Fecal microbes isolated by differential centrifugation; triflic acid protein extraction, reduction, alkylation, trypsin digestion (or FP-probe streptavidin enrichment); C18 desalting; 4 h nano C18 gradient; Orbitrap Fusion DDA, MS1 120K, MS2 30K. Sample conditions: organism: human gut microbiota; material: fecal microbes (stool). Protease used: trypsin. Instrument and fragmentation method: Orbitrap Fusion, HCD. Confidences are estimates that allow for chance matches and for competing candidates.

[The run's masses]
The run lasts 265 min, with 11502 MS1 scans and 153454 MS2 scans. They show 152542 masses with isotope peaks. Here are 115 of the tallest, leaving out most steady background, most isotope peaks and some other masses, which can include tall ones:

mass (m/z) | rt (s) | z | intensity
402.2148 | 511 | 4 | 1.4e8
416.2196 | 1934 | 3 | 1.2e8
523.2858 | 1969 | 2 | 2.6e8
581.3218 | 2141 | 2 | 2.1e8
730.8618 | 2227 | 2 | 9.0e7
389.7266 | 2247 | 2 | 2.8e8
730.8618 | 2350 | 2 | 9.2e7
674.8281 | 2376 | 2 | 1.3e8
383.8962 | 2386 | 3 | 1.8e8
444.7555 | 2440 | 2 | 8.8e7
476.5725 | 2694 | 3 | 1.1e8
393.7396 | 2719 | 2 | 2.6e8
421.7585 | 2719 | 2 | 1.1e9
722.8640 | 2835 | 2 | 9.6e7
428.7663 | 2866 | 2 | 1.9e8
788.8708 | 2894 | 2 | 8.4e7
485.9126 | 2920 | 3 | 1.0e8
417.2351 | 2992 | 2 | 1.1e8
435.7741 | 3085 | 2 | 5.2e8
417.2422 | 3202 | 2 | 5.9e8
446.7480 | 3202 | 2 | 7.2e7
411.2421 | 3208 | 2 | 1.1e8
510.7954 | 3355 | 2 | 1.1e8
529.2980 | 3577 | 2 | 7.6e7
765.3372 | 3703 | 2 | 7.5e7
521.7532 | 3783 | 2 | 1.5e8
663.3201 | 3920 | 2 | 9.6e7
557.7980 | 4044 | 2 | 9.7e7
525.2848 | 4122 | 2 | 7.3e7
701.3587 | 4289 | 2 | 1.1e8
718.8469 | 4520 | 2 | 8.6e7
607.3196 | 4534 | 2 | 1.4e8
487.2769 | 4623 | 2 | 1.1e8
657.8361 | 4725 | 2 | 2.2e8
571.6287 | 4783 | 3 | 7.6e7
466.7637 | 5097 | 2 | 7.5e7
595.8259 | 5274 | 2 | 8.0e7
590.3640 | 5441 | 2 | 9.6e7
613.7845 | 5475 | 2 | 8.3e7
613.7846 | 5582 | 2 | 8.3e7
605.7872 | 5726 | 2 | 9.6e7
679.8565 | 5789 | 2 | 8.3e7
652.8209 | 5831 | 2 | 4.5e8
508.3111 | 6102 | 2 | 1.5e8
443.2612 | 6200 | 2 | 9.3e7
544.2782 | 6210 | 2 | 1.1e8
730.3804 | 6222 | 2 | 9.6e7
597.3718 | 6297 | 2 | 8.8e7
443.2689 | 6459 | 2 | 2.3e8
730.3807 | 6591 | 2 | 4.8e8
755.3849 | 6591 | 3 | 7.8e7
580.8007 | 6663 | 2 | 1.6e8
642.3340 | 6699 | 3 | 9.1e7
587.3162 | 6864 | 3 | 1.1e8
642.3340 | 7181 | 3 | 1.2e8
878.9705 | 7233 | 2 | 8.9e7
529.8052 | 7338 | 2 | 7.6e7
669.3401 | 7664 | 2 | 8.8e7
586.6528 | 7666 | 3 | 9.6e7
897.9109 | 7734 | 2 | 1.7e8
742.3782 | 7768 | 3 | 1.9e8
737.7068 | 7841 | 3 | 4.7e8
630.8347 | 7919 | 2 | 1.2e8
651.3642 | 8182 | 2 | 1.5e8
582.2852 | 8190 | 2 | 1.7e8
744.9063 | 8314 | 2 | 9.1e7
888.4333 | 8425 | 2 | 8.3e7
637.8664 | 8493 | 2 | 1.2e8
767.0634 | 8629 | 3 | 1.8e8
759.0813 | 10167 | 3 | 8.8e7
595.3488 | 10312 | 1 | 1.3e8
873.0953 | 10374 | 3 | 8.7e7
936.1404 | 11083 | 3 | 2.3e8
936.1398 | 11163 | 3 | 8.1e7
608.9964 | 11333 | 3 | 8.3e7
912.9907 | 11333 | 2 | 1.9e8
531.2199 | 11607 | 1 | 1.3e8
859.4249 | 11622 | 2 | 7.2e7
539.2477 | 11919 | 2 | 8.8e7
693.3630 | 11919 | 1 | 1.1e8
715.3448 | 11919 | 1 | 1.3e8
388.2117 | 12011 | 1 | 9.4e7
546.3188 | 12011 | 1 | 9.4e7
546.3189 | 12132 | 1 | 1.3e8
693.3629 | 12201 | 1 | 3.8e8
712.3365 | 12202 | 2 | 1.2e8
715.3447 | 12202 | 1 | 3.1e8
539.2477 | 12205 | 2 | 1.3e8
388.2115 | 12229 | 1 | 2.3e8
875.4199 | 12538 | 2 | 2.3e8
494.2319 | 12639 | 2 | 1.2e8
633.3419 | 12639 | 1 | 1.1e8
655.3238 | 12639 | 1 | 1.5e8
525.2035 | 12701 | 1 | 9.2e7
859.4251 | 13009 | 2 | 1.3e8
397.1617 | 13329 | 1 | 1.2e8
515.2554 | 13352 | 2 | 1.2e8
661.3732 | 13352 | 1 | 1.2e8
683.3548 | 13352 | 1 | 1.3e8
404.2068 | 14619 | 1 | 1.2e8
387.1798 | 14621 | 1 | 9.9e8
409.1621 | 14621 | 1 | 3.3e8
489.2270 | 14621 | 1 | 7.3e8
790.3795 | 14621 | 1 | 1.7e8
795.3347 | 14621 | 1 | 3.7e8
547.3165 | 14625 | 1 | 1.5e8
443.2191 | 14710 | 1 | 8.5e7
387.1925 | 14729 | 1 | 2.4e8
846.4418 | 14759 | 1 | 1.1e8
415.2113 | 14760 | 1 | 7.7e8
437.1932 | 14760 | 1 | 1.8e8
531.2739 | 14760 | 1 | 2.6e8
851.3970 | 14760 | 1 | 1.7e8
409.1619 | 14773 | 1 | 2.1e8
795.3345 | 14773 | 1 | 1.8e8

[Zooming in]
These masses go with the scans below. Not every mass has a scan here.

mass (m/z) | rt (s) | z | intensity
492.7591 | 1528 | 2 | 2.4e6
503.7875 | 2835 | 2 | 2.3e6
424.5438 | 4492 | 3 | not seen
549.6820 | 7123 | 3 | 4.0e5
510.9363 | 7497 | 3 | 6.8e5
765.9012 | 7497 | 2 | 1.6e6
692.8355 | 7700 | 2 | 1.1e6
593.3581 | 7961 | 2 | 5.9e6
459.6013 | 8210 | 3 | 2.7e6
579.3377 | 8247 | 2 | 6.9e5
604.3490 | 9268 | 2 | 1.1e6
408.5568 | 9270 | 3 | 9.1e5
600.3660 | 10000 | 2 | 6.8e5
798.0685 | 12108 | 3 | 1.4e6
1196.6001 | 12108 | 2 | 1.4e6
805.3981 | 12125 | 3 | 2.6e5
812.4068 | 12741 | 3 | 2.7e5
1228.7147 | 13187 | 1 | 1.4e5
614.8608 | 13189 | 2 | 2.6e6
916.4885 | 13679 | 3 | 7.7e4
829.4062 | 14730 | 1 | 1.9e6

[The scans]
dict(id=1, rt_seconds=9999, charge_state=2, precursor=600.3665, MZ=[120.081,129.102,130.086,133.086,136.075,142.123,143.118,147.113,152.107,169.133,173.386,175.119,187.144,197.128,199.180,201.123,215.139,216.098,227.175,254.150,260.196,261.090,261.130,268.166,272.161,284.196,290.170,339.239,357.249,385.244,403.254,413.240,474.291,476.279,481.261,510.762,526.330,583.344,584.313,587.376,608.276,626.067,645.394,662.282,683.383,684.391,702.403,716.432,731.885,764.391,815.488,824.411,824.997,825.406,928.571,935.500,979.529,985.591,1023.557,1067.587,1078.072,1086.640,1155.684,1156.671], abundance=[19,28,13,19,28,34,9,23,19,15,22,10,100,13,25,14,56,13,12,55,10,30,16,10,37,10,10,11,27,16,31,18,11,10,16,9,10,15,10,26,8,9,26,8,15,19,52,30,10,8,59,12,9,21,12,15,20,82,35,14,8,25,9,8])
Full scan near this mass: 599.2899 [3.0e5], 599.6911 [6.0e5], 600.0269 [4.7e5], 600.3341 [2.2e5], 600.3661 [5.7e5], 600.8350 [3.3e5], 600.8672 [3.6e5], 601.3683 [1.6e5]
Matches:
1) LTGLLDLALE(me)K | 0.90
Labelled peaks: {"y1": 147.113, "y2": 290.170, "y3": 403.254, "y4": 474.291, "y5": 587.376, "y6": 702.403, "y7": 815.488, "y8": 928.571, "y9": 985.591, "y10": 1086.640, "b2": 215.139, "b3": 272.161, "b4": 385.244, "y1-H2O": 129.102, "y1-NH3": 130.086, "y6-H2O": 684.391, "b2-H2O": 197.128, "b3-H2O": 254.150, "a2": 187.144, "a4": 357.249, "internal LL-CO": 199.180, "internal LL": 227.175, "internal GLL": 284.196, "internal LDLA": 413.240}

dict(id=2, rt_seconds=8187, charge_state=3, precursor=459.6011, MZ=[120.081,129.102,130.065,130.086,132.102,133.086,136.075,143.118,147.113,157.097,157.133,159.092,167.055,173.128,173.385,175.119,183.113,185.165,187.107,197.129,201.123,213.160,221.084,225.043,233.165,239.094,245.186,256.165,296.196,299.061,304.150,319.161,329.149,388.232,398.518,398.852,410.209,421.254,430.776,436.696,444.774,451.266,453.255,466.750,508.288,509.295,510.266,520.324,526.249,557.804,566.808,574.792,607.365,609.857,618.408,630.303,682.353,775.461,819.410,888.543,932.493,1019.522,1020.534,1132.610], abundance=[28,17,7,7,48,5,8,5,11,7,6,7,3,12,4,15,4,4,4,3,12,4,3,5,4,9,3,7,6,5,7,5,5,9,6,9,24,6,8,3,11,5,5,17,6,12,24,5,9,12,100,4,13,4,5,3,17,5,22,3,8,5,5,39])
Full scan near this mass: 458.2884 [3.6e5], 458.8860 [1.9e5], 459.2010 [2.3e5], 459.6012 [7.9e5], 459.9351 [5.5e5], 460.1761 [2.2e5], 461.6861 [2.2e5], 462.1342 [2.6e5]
Matches:
1) LSLHRPALEDLL | 0.99
Labelled peaks: {"y1": 132.102, "y2": 245.186, "b2": 201.123, "b4": 451.266, "b5": 607.365, "b7": 775.461, "b7++": 388.232, "b8": 888.543, "b8++": 444.774, "b9++": 509.295, "b10": 1132.610, "b10++": 566.808, "b2-H2O": 183.113, "b3-H2O": 296.196, "b10-H2O++": 557.804, "a2": 173.128, "internal PALED": 526.249}

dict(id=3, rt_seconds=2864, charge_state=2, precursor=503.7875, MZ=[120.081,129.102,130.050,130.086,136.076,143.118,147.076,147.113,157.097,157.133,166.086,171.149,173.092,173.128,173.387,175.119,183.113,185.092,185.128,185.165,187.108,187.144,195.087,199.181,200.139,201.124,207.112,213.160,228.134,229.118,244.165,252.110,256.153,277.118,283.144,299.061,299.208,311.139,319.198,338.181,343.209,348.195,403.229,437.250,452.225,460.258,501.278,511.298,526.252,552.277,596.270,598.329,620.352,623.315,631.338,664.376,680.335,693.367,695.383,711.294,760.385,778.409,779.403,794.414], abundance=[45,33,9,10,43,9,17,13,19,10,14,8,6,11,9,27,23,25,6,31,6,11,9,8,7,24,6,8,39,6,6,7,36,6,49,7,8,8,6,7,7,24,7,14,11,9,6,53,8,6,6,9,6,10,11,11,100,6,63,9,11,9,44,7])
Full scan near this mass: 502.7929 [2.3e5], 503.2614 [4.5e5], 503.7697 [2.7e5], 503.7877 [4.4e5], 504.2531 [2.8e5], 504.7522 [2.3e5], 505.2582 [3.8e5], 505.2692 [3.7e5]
Matches:
1) KVVLDNYR | 0.75
Labelled peaks: {"y1": 175.119, "y2": 338.181, "y3": 452.225, "y5": 680.335, "y6": 779.403, "imm Y": 136.076}

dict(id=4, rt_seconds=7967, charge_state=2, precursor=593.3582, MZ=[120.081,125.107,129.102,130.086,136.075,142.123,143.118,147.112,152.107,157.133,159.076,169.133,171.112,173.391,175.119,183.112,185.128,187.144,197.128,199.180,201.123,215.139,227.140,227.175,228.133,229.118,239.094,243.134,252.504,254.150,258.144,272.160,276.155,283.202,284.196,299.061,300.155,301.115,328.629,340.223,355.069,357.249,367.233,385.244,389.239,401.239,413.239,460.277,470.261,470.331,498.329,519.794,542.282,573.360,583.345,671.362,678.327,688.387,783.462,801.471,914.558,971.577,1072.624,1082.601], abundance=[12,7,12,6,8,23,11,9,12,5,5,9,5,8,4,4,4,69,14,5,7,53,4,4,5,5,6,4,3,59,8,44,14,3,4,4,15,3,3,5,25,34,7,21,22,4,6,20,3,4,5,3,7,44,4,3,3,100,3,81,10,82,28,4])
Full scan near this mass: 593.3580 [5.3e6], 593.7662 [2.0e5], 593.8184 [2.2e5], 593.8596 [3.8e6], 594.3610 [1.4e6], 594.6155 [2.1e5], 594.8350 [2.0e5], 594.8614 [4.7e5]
Against scan 1, the neutral mass is about 14.02 Da lighter. The peaks in common include that scan's b2, b3, b4 and y1. Shifted by that mass: that scan's y2 to 276.155, y3 to 389.239, y4 to 460.277, y5 to 573.360, y6 to 688.387.
Matches:
1) LTGLLDLALEK | 0.99
Labelled peaks: {"y1": 147.112, "y2": 276.155, "y3": 389.239, "y4": 460.277, "y5": 573.360, "y6": 688.387, "y7": 801.471, "y7++": 401.239, "y8": 914.558, "y9": 971.577, "y10": 1072.624, "b2": 215.139, "b3": 272.160, "b4": 385.244, "b5": 498.329, "y1-H2O": 129.102, "y1-NH3": 130.086, "y2-H2O": 258.144, "y6-NH3": 671.362, "y7-H2O": 783.462, "b2-H2O": 197.128, "b3-H2O": 254.150, "b4-H2O": 367.233, "a2": 187.144, "a4": 357.249, "a5": 470.331, "internal GL-CO": 143.118, "internal LA-CO": 157.133, "internal TG": 159.076, "internal GL": 171.112, "internal LA": 185.128, "internal LL-CO": 199.180, "internal LD-CO": 201.123, "internal LL": 227.175, "internal LD": 229.118, "internal LE": 243.134, "internal GLL": 284.196, "internal DLA": 300.155, "internal LDLA": 413.239}

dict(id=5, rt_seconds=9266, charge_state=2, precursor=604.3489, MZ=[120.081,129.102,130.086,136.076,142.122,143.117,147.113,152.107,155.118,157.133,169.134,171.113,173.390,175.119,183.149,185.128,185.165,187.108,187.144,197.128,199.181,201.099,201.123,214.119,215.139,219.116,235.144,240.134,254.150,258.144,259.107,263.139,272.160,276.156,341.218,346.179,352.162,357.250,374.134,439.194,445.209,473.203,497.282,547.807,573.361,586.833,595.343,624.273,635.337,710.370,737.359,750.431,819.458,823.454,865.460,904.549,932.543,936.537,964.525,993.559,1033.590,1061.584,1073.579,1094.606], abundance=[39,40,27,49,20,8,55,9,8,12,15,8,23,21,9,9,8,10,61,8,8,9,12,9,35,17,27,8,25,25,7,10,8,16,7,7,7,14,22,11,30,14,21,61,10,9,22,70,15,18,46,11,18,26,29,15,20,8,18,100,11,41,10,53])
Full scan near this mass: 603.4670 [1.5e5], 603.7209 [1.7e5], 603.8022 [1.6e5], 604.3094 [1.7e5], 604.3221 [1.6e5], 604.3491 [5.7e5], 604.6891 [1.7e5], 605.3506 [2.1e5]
Relative to scan 4, this peptide measures about 21.98 Da heavier. Recurring here: scan 4's b2, b3, y1, y2 and y5. Shifted by that mass: that scan's y6 to 710.370, y7 to 823.454, y8 to 936.537, y9 to 993.559, y10 to 1094.606.
Matches:
1) LTGLLDLALEK and a sodium ion in place of a proton (+21.982 Da), position not fixed by the fragments | 0.90
Labelled peaks: {"y1": 147.113, "y2": 276.156, "y5": 573.361, "y6": 710.370, "y7": 823.454, "y8": 936.537, "y9": 993.559, "y9++": 497.282, "y10": 1094.606, "y10++": 547.807, "b2": 215.139, "b3": 272.160, "b6": 635.337, "b8": 819.458, "b9": 932.543, "b10": 1061.584, "y1-H2O": 129.102, "y1-NH3": 130.086, "y2-H2O": 258.144, "b2-H2O": 197.128, "b3-H2O": 254.150, "a2": 187.144, "a9": 904.549, "a10": 1033.590, "p-H2O++": 595.343, "internal GL-CO": 143.117, "internal LA-CO": 157.133, "internal GL": 171.113, "internal LA": 185.128}

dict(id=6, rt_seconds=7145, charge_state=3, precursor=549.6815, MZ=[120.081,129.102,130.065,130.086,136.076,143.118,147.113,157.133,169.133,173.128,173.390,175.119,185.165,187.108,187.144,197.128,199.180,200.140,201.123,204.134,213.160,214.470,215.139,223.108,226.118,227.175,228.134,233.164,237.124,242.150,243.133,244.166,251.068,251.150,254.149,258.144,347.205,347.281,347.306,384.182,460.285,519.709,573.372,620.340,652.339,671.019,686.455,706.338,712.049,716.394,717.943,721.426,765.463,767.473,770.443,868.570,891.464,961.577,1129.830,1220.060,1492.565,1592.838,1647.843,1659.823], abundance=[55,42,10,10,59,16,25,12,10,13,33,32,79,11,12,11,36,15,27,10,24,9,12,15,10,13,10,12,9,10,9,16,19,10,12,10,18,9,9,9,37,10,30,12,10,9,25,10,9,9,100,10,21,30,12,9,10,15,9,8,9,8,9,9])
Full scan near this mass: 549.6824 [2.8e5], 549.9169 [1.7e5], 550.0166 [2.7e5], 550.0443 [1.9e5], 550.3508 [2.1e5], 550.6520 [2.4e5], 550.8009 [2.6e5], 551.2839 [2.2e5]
Matches:
1) IVAERPVPVLILTAR | 0.98
Labelled peaks: {"y1": 175.119, "y3": 347.205, "y4": 460.285, "y5": 573.372, "y6": 686.455, "y13++": 717.943, "y14++": 767.473, "b2": 213.160, "b7": 765.463, "b9": 961.577, "a2": 185.165}

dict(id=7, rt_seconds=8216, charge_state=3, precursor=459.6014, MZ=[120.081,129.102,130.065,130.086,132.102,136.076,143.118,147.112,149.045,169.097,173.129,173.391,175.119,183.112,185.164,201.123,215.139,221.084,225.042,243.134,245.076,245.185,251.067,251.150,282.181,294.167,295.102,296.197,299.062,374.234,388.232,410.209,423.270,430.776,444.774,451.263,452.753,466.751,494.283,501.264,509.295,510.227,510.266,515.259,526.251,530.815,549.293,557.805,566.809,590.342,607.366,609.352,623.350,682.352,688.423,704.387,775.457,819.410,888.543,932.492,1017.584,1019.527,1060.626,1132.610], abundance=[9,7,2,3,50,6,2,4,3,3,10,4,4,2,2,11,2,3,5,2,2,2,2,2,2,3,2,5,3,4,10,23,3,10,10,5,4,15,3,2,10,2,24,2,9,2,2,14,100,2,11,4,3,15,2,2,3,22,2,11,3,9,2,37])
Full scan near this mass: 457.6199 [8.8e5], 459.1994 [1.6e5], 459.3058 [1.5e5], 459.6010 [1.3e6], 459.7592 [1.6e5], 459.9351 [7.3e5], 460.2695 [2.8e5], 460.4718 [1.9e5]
The same precursor as scan 2 and at about the same time. Shared peaks include scan 2's b7++, b8, b8++, b9++, b10, b10++, y1 and y2.
Matches:
1) LSLHRPALEDLL | 0.99
Labelled peaks: {"y1": 132.102, "y2": 245.185, "b2": 201.123, "b4": 451.263, "b5": 607.366, "b7": 775.457, "b7++": 388.232, "b8": 888.543, "b8++": 444.774, "b9": 1017.584, "b9++": 509.295, "b10": 1132.610, "b10++": 566.809, "b11++": 623.350, "b2-H2O": 183.112, "b3-H2O": 296.197, "b5-NH3": 590.342, "b10-H2O++": 557.805, "a2": 173.129, "a4": 423.270, "internal PA": 169.097, "internal LE-CO": 215.139, "internal LE": 243.134, "internal ED": 245.076, "internal LH": 251.150, "internal PAL": 282.181, "internal HR": 294.167, "internal SLHR": 494.283, "internal PALED": 526.251}

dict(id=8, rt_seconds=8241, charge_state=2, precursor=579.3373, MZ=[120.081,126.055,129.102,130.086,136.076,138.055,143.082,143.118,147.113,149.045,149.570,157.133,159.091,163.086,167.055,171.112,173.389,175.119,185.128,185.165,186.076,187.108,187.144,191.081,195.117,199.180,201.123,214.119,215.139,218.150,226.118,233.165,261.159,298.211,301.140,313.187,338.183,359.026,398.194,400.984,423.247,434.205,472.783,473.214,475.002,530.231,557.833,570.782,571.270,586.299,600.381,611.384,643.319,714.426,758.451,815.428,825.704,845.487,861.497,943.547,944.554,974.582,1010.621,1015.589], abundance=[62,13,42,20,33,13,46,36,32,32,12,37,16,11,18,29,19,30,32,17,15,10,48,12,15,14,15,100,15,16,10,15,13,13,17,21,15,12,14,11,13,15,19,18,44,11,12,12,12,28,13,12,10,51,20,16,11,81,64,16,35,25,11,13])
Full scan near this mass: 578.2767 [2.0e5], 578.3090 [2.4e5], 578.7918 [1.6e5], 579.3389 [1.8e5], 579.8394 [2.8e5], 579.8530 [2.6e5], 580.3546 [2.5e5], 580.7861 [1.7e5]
Matches:
1) (carb)-VAVSFTHIIK | 0.85
Labelled peaks: {"y1": 147.113, "y5": 611.384, "y6": 758.451, "y7": 845.487, "y7++": 423.247, "y8": 944.554, "y8++": 472.783, "y9": 1015.589, "b1": 143.082, "b2": 214.119, "b3": 313.187, "y1-H2O": 129.102, "y1-NH3": 130.086, "internal SFTH": 473.214, "imm F": 120.081}

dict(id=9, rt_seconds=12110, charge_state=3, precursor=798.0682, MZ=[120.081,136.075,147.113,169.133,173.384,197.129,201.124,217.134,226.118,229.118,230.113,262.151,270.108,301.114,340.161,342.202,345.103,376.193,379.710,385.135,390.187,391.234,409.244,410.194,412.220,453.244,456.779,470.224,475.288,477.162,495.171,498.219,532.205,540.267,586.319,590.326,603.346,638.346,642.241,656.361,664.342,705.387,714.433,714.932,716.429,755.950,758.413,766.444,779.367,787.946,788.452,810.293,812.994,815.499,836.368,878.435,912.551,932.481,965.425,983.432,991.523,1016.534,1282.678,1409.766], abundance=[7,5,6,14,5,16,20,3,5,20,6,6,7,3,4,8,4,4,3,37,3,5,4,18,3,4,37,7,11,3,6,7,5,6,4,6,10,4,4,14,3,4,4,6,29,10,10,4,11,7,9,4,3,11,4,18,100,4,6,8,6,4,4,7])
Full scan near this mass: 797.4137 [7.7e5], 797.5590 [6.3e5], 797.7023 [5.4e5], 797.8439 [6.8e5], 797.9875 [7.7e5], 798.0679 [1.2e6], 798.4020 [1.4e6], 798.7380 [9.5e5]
Matches:
1) DLLSEYDFPGDDIPVIQGSALK | 0.90
Labelled peaks: {"y1": 147.113, "y5": 475.288, "y6": 603.346, "y7": 716.429, "y8": 815.499, "y9": 912.551, "y9++": 456.779, "y14": 1409.766, "y14++": 705.387, "b2": 229.118, "b3": 342.202, "b7": 836.368, "b8": 983.432, "y6-NH3": 586.319, "b5-H2O": 540.267, "b8-H2O": 965.425, "a2": 201.124, "internal PV-CO": 169.133, "internal PV": 197.129, "internal PGD": 270.108, "internal PGDD": 385.135, "internal SEYD": 495.171, "internal PGDDI": 498.219, "imm F": 120.081, "imm Y": 136.075}

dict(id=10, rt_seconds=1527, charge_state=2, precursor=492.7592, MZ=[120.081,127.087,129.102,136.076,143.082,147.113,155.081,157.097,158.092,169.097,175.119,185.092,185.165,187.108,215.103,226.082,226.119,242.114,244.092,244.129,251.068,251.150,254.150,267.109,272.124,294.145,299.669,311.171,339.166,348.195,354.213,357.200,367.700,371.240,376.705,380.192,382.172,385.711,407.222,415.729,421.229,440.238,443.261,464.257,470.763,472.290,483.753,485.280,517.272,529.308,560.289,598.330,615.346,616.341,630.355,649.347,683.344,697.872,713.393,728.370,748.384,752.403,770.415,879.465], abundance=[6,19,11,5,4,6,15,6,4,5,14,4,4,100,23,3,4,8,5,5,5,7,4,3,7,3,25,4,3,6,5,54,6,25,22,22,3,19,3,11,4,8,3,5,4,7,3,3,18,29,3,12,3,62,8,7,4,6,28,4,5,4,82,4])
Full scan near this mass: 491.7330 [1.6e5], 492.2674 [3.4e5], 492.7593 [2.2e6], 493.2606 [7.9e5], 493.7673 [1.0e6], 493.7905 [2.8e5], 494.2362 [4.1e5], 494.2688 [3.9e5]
Matches:
1) DVGPSGTPVR | 0.99
Labelled peaks: {"y1": 175.119, "y3": 371.240, "y4": 472.290, "y5": 529.308, "y6": 616.341, "y7": 713.393, "y7++": 357.200, "y8": 770.415, "y8++": 385.711, "b2": 215.103, "b3": 272.124, "y1-NH3": 158.092, "y3-NH3": 354.213, "y6-H2O": 598.330, "y6-H2O++": 299.669, "y7-H2O++": 348.195, "y8-H2O": 752.403, "y8-H2O++": 376.705, "a2": 187.108, "a3": 244.129, "p-H2O++": 483.753, "internal GP-CO": 127.087, "internal VG-CO": 129.102, "internal GP": 155.081, "internal VG": 157.097, "internal PS": 185.092, "internal GPS": 242.114, "internal VGP": 254.150}

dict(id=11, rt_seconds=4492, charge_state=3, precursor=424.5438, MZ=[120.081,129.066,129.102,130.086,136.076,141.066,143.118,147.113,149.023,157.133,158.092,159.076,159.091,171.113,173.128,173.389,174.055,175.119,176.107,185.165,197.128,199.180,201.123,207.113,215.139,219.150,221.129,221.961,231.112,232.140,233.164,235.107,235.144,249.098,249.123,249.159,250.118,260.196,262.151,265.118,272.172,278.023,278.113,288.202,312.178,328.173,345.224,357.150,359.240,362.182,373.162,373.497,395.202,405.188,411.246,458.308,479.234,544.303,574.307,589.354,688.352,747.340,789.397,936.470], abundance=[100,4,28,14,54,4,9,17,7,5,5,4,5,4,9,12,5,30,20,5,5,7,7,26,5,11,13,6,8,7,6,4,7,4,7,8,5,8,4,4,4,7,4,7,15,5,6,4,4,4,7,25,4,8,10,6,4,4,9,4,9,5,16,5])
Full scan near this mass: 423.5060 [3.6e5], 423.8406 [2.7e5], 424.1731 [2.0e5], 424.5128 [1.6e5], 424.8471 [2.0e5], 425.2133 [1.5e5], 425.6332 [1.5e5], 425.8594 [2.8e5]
Matches:
1) FTSFTNYVHR | 0.99
Labelled peaks: {"y1": 175.119, "y2": 312.178, "y3": 411.246, "y4": 574.307, "y5": 688.352, "y6": 789.397, "y6++": 395.202, "y7": 936.470, "b2": 249.123, "y1-NH3": 158.092, "b2-H2O": 231.112, "a2": 221.129, "internal SF-CO": 207.113, "internal SF": 235.107, "internal NY-CO": 250.118, "internal NY": 278.113, "imm F": 120.081, "imm Y": 136.076}

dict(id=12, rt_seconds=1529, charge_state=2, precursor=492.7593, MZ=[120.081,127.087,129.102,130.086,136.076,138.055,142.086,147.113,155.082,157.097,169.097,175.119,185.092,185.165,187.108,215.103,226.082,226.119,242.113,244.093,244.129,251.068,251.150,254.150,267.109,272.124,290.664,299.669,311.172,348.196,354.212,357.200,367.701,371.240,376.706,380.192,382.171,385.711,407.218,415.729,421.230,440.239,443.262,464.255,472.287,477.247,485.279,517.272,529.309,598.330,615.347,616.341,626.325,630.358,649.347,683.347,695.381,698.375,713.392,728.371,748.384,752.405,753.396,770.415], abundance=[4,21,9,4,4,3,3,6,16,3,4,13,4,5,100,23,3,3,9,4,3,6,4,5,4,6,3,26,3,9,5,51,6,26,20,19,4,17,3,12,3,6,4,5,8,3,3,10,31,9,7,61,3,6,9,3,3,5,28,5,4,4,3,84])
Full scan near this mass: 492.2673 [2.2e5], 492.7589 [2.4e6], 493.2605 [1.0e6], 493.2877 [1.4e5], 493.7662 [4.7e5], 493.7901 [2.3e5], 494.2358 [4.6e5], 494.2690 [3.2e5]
The same precursor as scan 10 and at about the same time. Shared peaks include that scan's y3, y4, y5, y6, y7, y7++, y8 and y8++.
Matches:
1) DVGPSGTPVR | 0.99
Labelled peaks: {"y1": 175.119, "y3": 371.240, "y4": 472.287, "y5": 529.309, "y6": 616.341, "y7": 713.392, "y7++": 357.200, "y8": 770.415, "y8++": 385.711, "b2": 215.103, "b3": 272.124, "y3-NH3": 354.212, "y6-H2O": 598.330, "y6-H2O++": 299.669, "y7-H2O": 695.381, "y7-H2O++": 348.196, "y8-H2O": 752.405, "y8-NH3": 753.396, "y8-H2O++": 376.706, "a2": 187.108, "a3": 244.129, "internal GP-CO": 127.087, "internal VG-CO": 129.102, "internal GP": 155.082, "internal VG": 157.097, "internal PS": 185.092, "internal GPS": 242.113, "internal VGP": 254.150}

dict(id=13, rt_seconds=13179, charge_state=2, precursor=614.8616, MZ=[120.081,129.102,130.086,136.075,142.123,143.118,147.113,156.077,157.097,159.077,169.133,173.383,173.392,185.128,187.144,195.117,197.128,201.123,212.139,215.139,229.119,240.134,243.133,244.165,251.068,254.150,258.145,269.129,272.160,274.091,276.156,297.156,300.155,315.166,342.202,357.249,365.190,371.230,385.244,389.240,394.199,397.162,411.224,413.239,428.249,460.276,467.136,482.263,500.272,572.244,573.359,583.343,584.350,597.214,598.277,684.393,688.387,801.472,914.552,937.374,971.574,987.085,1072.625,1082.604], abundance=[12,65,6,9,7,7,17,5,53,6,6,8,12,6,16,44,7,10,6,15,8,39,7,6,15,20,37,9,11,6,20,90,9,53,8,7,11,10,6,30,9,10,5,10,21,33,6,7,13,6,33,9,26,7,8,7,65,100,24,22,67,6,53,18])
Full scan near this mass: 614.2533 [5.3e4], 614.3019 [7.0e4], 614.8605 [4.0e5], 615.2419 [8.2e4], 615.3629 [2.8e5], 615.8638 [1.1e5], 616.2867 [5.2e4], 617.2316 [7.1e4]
Relative to scan 4, the neutral mass is about 43.01 Da heavier. Shared peaks include scan 4's y3, y4, y5, y6, y7, y8, y9 and y10. Shifted by that mass: that scan's b2 to 258.145, b3 to 315.166, b4 to 428.249.
Matches:
1) (carb)-LTGLLDLALEK | 0.90
Labelled peaks: {"y1": 147.113, "y2": 276.156, "y3": 389.240, "y4": 460.276, "y5": 573.359, "y6": 688.387, "y7": 801.472, "y8": 914.552, "y9": 971.574, "y10": 1072.625, "b1": 157.097, "b2": 258.145, "b3": 315.166, "b4": 428.249, "b10": 1082.604, "y1-NH3": 130.086, "y3-H2O": 371.230, "b2-H2O": 240.134, "b3-H2O": 297.156, "a1": 129.102, "internal TG": 159.077, "internal LA": 185.128, "internal LD-CO": 201.123, "internal LE-CO": 215.139, "internal LD": 229.119, "internal LE": 243.133, "internal TGL-H2O": 254.150, "internal TGL": 272.160, "internal DLA": 300.155, "internal LLD": 342.202, "internal TGLL": 385.244, "internal LDLA": 413.239}

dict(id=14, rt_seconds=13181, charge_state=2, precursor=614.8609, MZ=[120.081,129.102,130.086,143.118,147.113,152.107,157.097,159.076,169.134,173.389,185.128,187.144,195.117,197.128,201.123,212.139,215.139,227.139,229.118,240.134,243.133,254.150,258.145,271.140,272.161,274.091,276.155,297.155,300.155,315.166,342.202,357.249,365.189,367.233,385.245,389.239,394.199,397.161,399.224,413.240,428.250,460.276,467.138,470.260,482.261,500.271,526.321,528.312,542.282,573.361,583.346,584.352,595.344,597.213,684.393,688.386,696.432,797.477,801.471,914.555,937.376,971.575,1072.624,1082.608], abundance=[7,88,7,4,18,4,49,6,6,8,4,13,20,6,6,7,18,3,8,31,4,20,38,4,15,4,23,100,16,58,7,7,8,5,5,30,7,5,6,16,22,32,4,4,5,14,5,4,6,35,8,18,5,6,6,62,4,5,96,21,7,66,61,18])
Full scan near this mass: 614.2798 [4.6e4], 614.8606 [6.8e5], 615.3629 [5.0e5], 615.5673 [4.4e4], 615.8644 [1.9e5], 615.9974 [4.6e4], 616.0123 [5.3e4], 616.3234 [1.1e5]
The same precursor as scan 13 and at about the same time. Recurring here: scan 13's y3, y4, y5, y6, y7, y8, y9 and y10.
Matches:
1) (carb)-LTGLLDLALEK | 0.90
Labelled peaks: {"y1": 147.113, "y2": 276.155, "y3": 389.239, "y4": 460.276, "y5": 573.361, "y6": 688.386, "y7": 801.471, "y8": 914.555, "y9": 971.575, "y10": 1072.624, "b1": 157.097, "b2": 258.145, "b3": 315.166, "b4": 428.250, "b10": 1082.608, "y1-NH3": 130.086, "b2-H2O": 240.134, "b3-H2O": 297.155, "a1": 129.102, "internal TG": 159.076, "internal LA": 185.128, "internal LD-CO": 201.123, "internal LE-CO": 215.139, "internal LD": 229.118, "internal LE": 243.133, "internal TGL-H2O": 254.150, "internal TGL": 272.161, "internal DLA": 300.155, "internal LLD": 342.202, "internal TGLL": 385.245, "internal GLLD": 399.224, "internal LDLA": 413.240}

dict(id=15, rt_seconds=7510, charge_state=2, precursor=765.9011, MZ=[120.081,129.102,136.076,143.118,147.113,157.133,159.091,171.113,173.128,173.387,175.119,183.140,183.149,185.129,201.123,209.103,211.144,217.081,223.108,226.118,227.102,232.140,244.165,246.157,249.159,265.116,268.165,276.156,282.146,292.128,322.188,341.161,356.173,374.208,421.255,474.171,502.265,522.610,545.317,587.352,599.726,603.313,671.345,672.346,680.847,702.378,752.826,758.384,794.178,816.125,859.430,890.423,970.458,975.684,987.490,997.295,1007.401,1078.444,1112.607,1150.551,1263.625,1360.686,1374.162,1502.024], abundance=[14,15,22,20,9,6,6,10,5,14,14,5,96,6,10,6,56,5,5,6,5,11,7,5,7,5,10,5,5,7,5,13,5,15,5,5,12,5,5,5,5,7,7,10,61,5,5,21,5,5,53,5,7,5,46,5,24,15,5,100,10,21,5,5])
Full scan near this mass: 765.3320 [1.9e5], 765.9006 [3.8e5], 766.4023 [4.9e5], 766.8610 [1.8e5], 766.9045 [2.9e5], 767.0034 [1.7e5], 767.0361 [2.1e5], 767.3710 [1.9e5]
Matches:
1) AVPIYQTSSYVFR | 0.99
Labelled peaks: {"y1": 175.119, "y2": 322.188, "y3": 421.255, "y5": 671.345, "y6": 758.384, "y7": 859.430, "y8": 987.490, "y9": 1150.551, "y10": 1263.625, "y11": 1360.686, "y11++": 680.847, "b2": 171.113, "b3": 268.165, "y8-NH3": 970.458, "a2": 143.118, "internal PI-CO": 183.149, "internal PI": 211.144, "internal YQ": 292.128, "internal PIY": 374.208, "internal PIYQ": 502.265, "internal PIYQT": 603.313, "imm F": 120.081, "imm Y": 136.076}

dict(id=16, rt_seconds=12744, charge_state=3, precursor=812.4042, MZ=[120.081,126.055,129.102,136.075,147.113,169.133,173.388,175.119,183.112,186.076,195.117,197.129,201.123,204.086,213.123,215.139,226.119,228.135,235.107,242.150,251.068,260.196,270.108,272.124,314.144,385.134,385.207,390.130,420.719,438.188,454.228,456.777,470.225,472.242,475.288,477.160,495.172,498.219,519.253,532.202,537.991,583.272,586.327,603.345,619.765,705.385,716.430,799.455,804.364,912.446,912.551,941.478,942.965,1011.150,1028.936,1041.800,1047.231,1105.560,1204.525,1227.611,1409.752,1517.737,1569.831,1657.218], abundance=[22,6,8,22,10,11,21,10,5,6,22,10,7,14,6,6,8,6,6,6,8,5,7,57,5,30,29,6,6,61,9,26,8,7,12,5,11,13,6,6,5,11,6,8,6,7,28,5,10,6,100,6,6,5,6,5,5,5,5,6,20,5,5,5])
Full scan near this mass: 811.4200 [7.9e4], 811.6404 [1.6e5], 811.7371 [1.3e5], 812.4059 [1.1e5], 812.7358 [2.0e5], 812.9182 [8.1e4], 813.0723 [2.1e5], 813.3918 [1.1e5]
Matches:
1) (carb)-DLLSEYDFPGDDIPVIQGSALK | 0.40
Labelled peaks: {"y1": 147.113, "y2": 260.196, "y5": 475.288, "y6": 603.345, "y7": 716.430, "y9": 912.551, "y9++": 456.777, "y14": 1409.752, "y14++": 705.385, "b2": 272.124, "b3": 385.207, "b4": 472.242, "y1-H2O": 129.102, "y4-NH3++": 201.123, "b4-H2O": 454.228, "b5-H2O": 583.272, "internal PV-CO": 169.133, "internal PV": 197.129, "internal IQ": 242.150, "internal PGD": 270.108, "internal PGDD": 385.134, "internal SEYD": 495.172, "internal PGDDI": 498.219, "imm F": 120.081, "imm Y": 136.075}

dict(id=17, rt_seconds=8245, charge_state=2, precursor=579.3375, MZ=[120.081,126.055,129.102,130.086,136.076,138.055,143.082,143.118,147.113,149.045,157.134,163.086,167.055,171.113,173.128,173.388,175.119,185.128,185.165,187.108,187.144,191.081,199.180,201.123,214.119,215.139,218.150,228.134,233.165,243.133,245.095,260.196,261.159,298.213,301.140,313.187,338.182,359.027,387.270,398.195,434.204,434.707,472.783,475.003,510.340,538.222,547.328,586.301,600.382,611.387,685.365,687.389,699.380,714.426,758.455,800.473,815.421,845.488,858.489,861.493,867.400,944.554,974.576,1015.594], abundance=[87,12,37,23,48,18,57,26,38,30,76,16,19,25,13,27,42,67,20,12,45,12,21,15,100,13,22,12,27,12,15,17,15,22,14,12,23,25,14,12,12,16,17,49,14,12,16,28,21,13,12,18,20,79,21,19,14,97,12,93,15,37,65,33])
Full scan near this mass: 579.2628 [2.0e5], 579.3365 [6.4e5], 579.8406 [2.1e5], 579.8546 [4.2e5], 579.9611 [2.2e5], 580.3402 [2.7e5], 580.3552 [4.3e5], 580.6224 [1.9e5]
The same precursor as scan 8 and at about the same time. Recurring here: scan 8's b3, y1, y5, y6, y7, y8, y8++ and y9.
Matches:
1) (carb)-VAVSFTHIIK | 0.90
Labelled peaks: {"y1": 147.113, "y2": 260.196, "y4": 510.340, "y5": 611.387, "y6": 758.455, "y7": 845.488, "y8": 944.554, "y8++": 472.783, "y9": 1015.594, "b1": 143.082, "b2": 214.119, "b3": 313.187, "y1-H2O": 129.102, "y1-NH3": 130.086, "imm F": 120.081}

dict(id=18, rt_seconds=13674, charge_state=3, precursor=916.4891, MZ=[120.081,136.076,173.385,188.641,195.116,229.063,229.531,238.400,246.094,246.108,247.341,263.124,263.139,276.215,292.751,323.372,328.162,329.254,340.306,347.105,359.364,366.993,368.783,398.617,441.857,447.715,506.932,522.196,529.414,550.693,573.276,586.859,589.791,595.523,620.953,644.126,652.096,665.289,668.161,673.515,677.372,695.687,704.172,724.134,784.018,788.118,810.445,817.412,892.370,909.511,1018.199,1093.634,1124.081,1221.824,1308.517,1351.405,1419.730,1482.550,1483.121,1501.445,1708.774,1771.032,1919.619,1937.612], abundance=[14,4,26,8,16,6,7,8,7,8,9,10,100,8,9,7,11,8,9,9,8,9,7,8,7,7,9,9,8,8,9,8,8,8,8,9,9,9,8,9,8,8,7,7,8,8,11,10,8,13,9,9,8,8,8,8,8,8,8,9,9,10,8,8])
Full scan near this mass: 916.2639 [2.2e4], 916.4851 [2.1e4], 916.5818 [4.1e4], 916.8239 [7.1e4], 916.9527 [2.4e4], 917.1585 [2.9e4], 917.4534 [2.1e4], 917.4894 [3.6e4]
Matches: not identified

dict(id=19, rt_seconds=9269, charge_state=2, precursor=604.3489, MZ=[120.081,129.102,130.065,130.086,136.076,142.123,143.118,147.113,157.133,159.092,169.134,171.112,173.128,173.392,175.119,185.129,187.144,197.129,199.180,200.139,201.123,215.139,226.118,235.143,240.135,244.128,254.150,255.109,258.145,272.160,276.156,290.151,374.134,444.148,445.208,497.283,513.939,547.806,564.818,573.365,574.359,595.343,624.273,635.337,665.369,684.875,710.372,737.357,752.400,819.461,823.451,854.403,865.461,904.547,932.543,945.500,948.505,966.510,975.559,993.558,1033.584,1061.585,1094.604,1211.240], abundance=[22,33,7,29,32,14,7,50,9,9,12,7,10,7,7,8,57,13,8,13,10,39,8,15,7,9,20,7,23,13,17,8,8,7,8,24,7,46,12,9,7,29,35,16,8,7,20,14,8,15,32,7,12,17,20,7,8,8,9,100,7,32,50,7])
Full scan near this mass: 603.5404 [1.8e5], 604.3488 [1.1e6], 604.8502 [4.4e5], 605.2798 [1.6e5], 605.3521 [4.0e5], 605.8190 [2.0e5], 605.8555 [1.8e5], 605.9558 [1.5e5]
Same precursor as scan 5 and at about the same time. Recurring here: scan 5's y2, y5, y6, y7, y9, y9++, y10 and y10++.
Matches:
1) LTGLLDLALEK with a sodium ion in place of a proton (+21.982 Da) (unlocalised) | 0.90
Labelled peaks: {"y1": 147.113, "y2": 276.156, "y5": 573.365, "y6": 710.372, "y7": 823.451, "y9": 993.558, "y9++": 497.283, "y10": 1094.604, "y10++": 547.806, "b2": 215.139, "b3": 272.160, "b6": 635.337, "b8": 819.461, "b9": 932.543, "b10": 1061.585, "y1-H2O": 129.102, "y1-NH3": 130.086, "y2-H2O": 258.145, "b2-H2O": 197.129, "b3-H2O": 254.150, "a2": 187.144, "a9": 904.547, "a10": 1033.584, "p-H2O++": 595.343, "internal GL-CO": 143.118, "internal LA-CO": 157.133, "internal GL": 171.112, "internal LA": 185.129}

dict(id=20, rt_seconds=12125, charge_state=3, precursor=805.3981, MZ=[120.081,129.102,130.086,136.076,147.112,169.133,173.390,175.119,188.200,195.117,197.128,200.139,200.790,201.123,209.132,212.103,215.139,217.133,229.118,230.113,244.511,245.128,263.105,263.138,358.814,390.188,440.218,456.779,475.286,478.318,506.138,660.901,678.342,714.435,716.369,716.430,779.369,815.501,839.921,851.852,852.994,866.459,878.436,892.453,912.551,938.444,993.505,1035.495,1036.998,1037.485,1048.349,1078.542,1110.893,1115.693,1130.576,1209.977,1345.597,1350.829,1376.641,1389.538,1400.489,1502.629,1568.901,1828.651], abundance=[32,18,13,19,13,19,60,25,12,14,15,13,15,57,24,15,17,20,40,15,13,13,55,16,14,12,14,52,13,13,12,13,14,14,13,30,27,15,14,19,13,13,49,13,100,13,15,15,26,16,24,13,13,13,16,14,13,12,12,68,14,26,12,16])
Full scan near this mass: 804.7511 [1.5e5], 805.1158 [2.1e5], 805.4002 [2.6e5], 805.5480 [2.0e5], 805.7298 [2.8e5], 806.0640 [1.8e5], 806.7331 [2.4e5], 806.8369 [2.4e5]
Matches:
1) DLLSEYDFPGDDIPVIQGSALK with a sodium ion in place of a proton (+21.982 Da); the site is not settled | 0.40
Labelled peaks: {"y1": 147.112, "y5": 475.286, "y7": 716.430, "y8": 815.501, "y9": 912.551, "y9++": 456.779, "y14++": 716.369, "y19++": 1036.998, "b2": 229.118, "b12": 1389.538, "b13": 1502.629, "y1-H2O": 129.102, "y1-NH3": 130.086, "a2": 201.123, "imm F": 120.081, "imm Y": 136.076}

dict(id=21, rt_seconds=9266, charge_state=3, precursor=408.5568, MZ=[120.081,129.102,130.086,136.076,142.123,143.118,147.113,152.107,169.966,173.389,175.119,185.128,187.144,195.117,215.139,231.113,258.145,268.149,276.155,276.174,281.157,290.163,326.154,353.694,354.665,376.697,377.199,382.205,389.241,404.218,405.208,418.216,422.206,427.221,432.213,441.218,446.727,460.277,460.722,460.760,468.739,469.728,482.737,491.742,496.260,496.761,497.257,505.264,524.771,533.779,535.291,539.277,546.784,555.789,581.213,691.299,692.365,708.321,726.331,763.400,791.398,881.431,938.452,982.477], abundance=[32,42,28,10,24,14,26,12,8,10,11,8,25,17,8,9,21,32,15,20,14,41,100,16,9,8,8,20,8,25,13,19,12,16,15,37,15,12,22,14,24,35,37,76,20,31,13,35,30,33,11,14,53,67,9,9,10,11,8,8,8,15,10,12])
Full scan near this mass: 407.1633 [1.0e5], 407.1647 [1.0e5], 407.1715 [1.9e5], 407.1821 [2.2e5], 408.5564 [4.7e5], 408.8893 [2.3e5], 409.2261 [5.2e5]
Compared with scan 4, the neutral mass is about 37.95 Da heavier. The peaks in common include that scan's b2, y1, y2, y3 and y4. Moved by the same mass: scan 4's y6 to 726.331.
Matches:
1) LTGLLDLALEK, carrying a calcium ion in place of two protons (+37.947 Da) at an undetermined site | 0.90
Labelled peaks: {"y1": 147.113, "y2": 276.155, "y3": 389.241, "y4": 460.277, "y6": 726.331, "y9++": 505.264, "y10++": 555.789, "b2": 215.139, "y1-H2O": 129.102, "y1-NH3": 130.086, "y2-H2O": 258.145, "y6-H2O": 708.321, "y6-H2O++": 354.665, "y9-H2O++": 496.260, "y10-H2O++": 546.784, "a2": 187.144}

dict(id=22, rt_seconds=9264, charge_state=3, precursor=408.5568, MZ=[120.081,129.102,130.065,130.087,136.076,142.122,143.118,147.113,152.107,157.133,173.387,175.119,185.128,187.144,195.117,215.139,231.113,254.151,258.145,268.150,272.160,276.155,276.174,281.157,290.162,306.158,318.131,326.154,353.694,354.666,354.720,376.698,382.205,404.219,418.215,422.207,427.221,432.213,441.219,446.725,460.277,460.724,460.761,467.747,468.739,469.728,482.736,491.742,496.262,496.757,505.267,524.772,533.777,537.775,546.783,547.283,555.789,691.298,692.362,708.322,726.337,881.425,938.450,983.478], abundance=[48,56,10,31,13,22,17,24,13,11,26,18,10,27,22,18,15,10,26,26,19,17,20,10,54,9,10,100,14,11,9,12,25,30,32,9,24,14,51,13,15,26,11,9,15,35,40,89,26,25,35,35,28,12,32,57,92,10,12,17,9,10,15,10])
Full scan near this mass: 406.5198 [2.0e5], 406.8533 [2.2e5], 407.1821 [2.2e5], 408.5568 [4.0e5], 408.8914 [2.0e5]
Same precursor as scan 21 and at about the same time. The peaks in common include that scan's b2, y1, y2, y4, y6, y9++ and y10++.
Matches:
1) LTGLLDLALEK, carrying a calcium ion in place of two protons (+37.947 Da) at an undetermined site | 0.90
Labelled peaks: {"y1": 147.113, "y2": 276.155, "y4": 460.277, "y6": 726.337, "y9++": 505.267, "y10++": 555.789, "b2": 215.139, "b3": 272.160, "y1-H2O": 129.102, "y1-NH3": 130.087, "y2-H2O": 258.145, "y6-H2O": 708.322, "y6-H2O++": 354.666, "y8-H2O++": 467.747, "y9-H2O++": 496.262, "y9-NH3++": 496.757, "y10-H2O++": 546.783, "b3-H2O": 254.151, "a2": 187.144}

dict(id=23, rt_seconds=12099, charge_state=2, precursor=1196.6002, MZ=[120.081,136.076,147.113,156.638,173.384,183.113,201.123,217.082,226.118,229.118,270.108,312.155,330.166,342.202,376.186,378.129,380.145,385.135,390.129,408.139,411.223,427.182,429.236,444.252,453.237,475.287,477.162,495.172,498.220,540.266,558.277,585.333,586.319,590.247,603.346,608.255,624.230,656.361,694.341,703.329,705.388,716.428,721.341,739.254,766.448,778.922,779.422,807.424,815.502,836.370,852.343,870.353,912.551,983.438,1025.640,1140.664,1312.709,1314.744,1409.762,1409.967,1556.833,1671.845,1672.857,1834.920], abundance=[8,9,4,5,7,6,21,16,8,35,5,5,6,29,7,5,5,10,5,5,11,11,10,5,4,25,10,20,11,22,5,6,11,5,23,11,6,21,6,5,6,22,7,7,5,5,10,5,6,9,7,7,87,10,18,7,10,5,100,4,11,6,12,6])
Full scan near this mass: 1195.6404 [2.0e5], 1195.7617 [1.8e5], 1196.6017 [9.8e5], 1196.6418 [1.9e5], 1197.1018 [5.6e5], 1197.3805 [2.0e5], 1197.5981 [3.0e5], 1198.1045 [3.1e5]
The same neutral mass as scan 9, in a different charge state and at about the same time. The peaks in common include scan 9's y1, y5, y6, y7, y8, y9, y14 and y14++.
Matches:
1) DLLSEYDFPGDDIPVIQGSALK | 0.99
Labelled peaks: {"y1": 147.113, "y5": 475.287, "y6": 603.346, "y7": 716.428, "y8": 815.502, "y9": 912.551, "y10": 1025.640, "y11": 1140.664, "y13": 1312.709, "y14": 1409.762, "y14++": 705.388, "y15": 1556.833, "y15++": 778.922, "y16": 1671.845, "y17": 1834.920, "b2": 229.118, "b3": 342.202, "b4": 429.236, "b5": 558.277, "b6": 721.341, "b7": 836.370, "b8": 983.438, "y6-H2O": 585.333, "y6-NH3": 586.319, "b4-H2O": 411.223, "b5-H2O": 540.266, "b6-H2O": 703.329, "a2": 201.123, "internal SE": 217.082, "internal PGD": 270.108, "internal LSE-H2O": 312.155, "internal LSE": 330.166, "internal SEY": 380.145, "internal PGDD": 385.135, "internal EYD-H2O": 390.129, "internal EYD": 408.139, "internal SEYD": 495.172, "internal PGDDI": 498.220, "imm F": 120.081, "imm Y": 136.076}

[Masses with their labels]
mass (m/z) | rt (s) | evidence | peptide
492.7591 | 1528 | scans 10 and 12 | DVGPSGTPVR
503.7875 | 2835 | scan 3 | KVVLDNYR (uncertain)
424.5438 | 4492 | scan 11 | FTSFTNYVHR
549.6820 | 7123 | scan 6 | IVAERPVPVLILTAR
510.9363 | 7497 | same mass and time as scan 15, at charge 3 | AVPIYQTSSYVFR
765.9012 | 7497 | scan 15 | AVPIYQTSSYVFR
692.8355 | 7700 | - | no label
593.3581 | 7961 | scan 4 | LTGLLDLALEK
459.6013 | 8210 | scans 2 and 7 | LSLHRPALEDLL
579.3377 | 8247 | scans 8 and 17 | (carb)-VAVSFTHIIK
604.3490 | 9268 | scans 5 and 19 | LTGLLDLALEK, carrying a sodium ion in place of a proton (+21.982 Da) at an undetermined site
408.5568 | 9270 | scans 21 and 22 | LTGLLDLALEK with a calcium ion in place of two protons (+37.947 Da) (unlocalised)
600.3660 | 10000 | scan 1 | LTGLLDLALE(me)K
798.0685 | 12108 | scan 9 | DLLSEYDFPGDDIPVIQGSALK
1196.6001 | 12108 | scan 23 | DLLSEYDFPGDDIPVIQGSALK
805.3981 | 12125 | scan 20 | DLLSEYDFPGDDIPVIQGSALK with a sodium ion in place of a proton (+21.982 Da) (unlocalised) (only a guess)
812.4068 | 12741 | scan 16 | (carb)-DLLSEYDFPGDDIPVIQGSALK (only a guess)
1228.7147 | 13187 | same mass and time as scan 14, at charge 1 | (carb)-LTGLLDLALEK
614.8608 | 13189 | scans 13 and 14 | (carb)-LTGLLDLALEK
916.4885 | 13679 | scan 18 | no label
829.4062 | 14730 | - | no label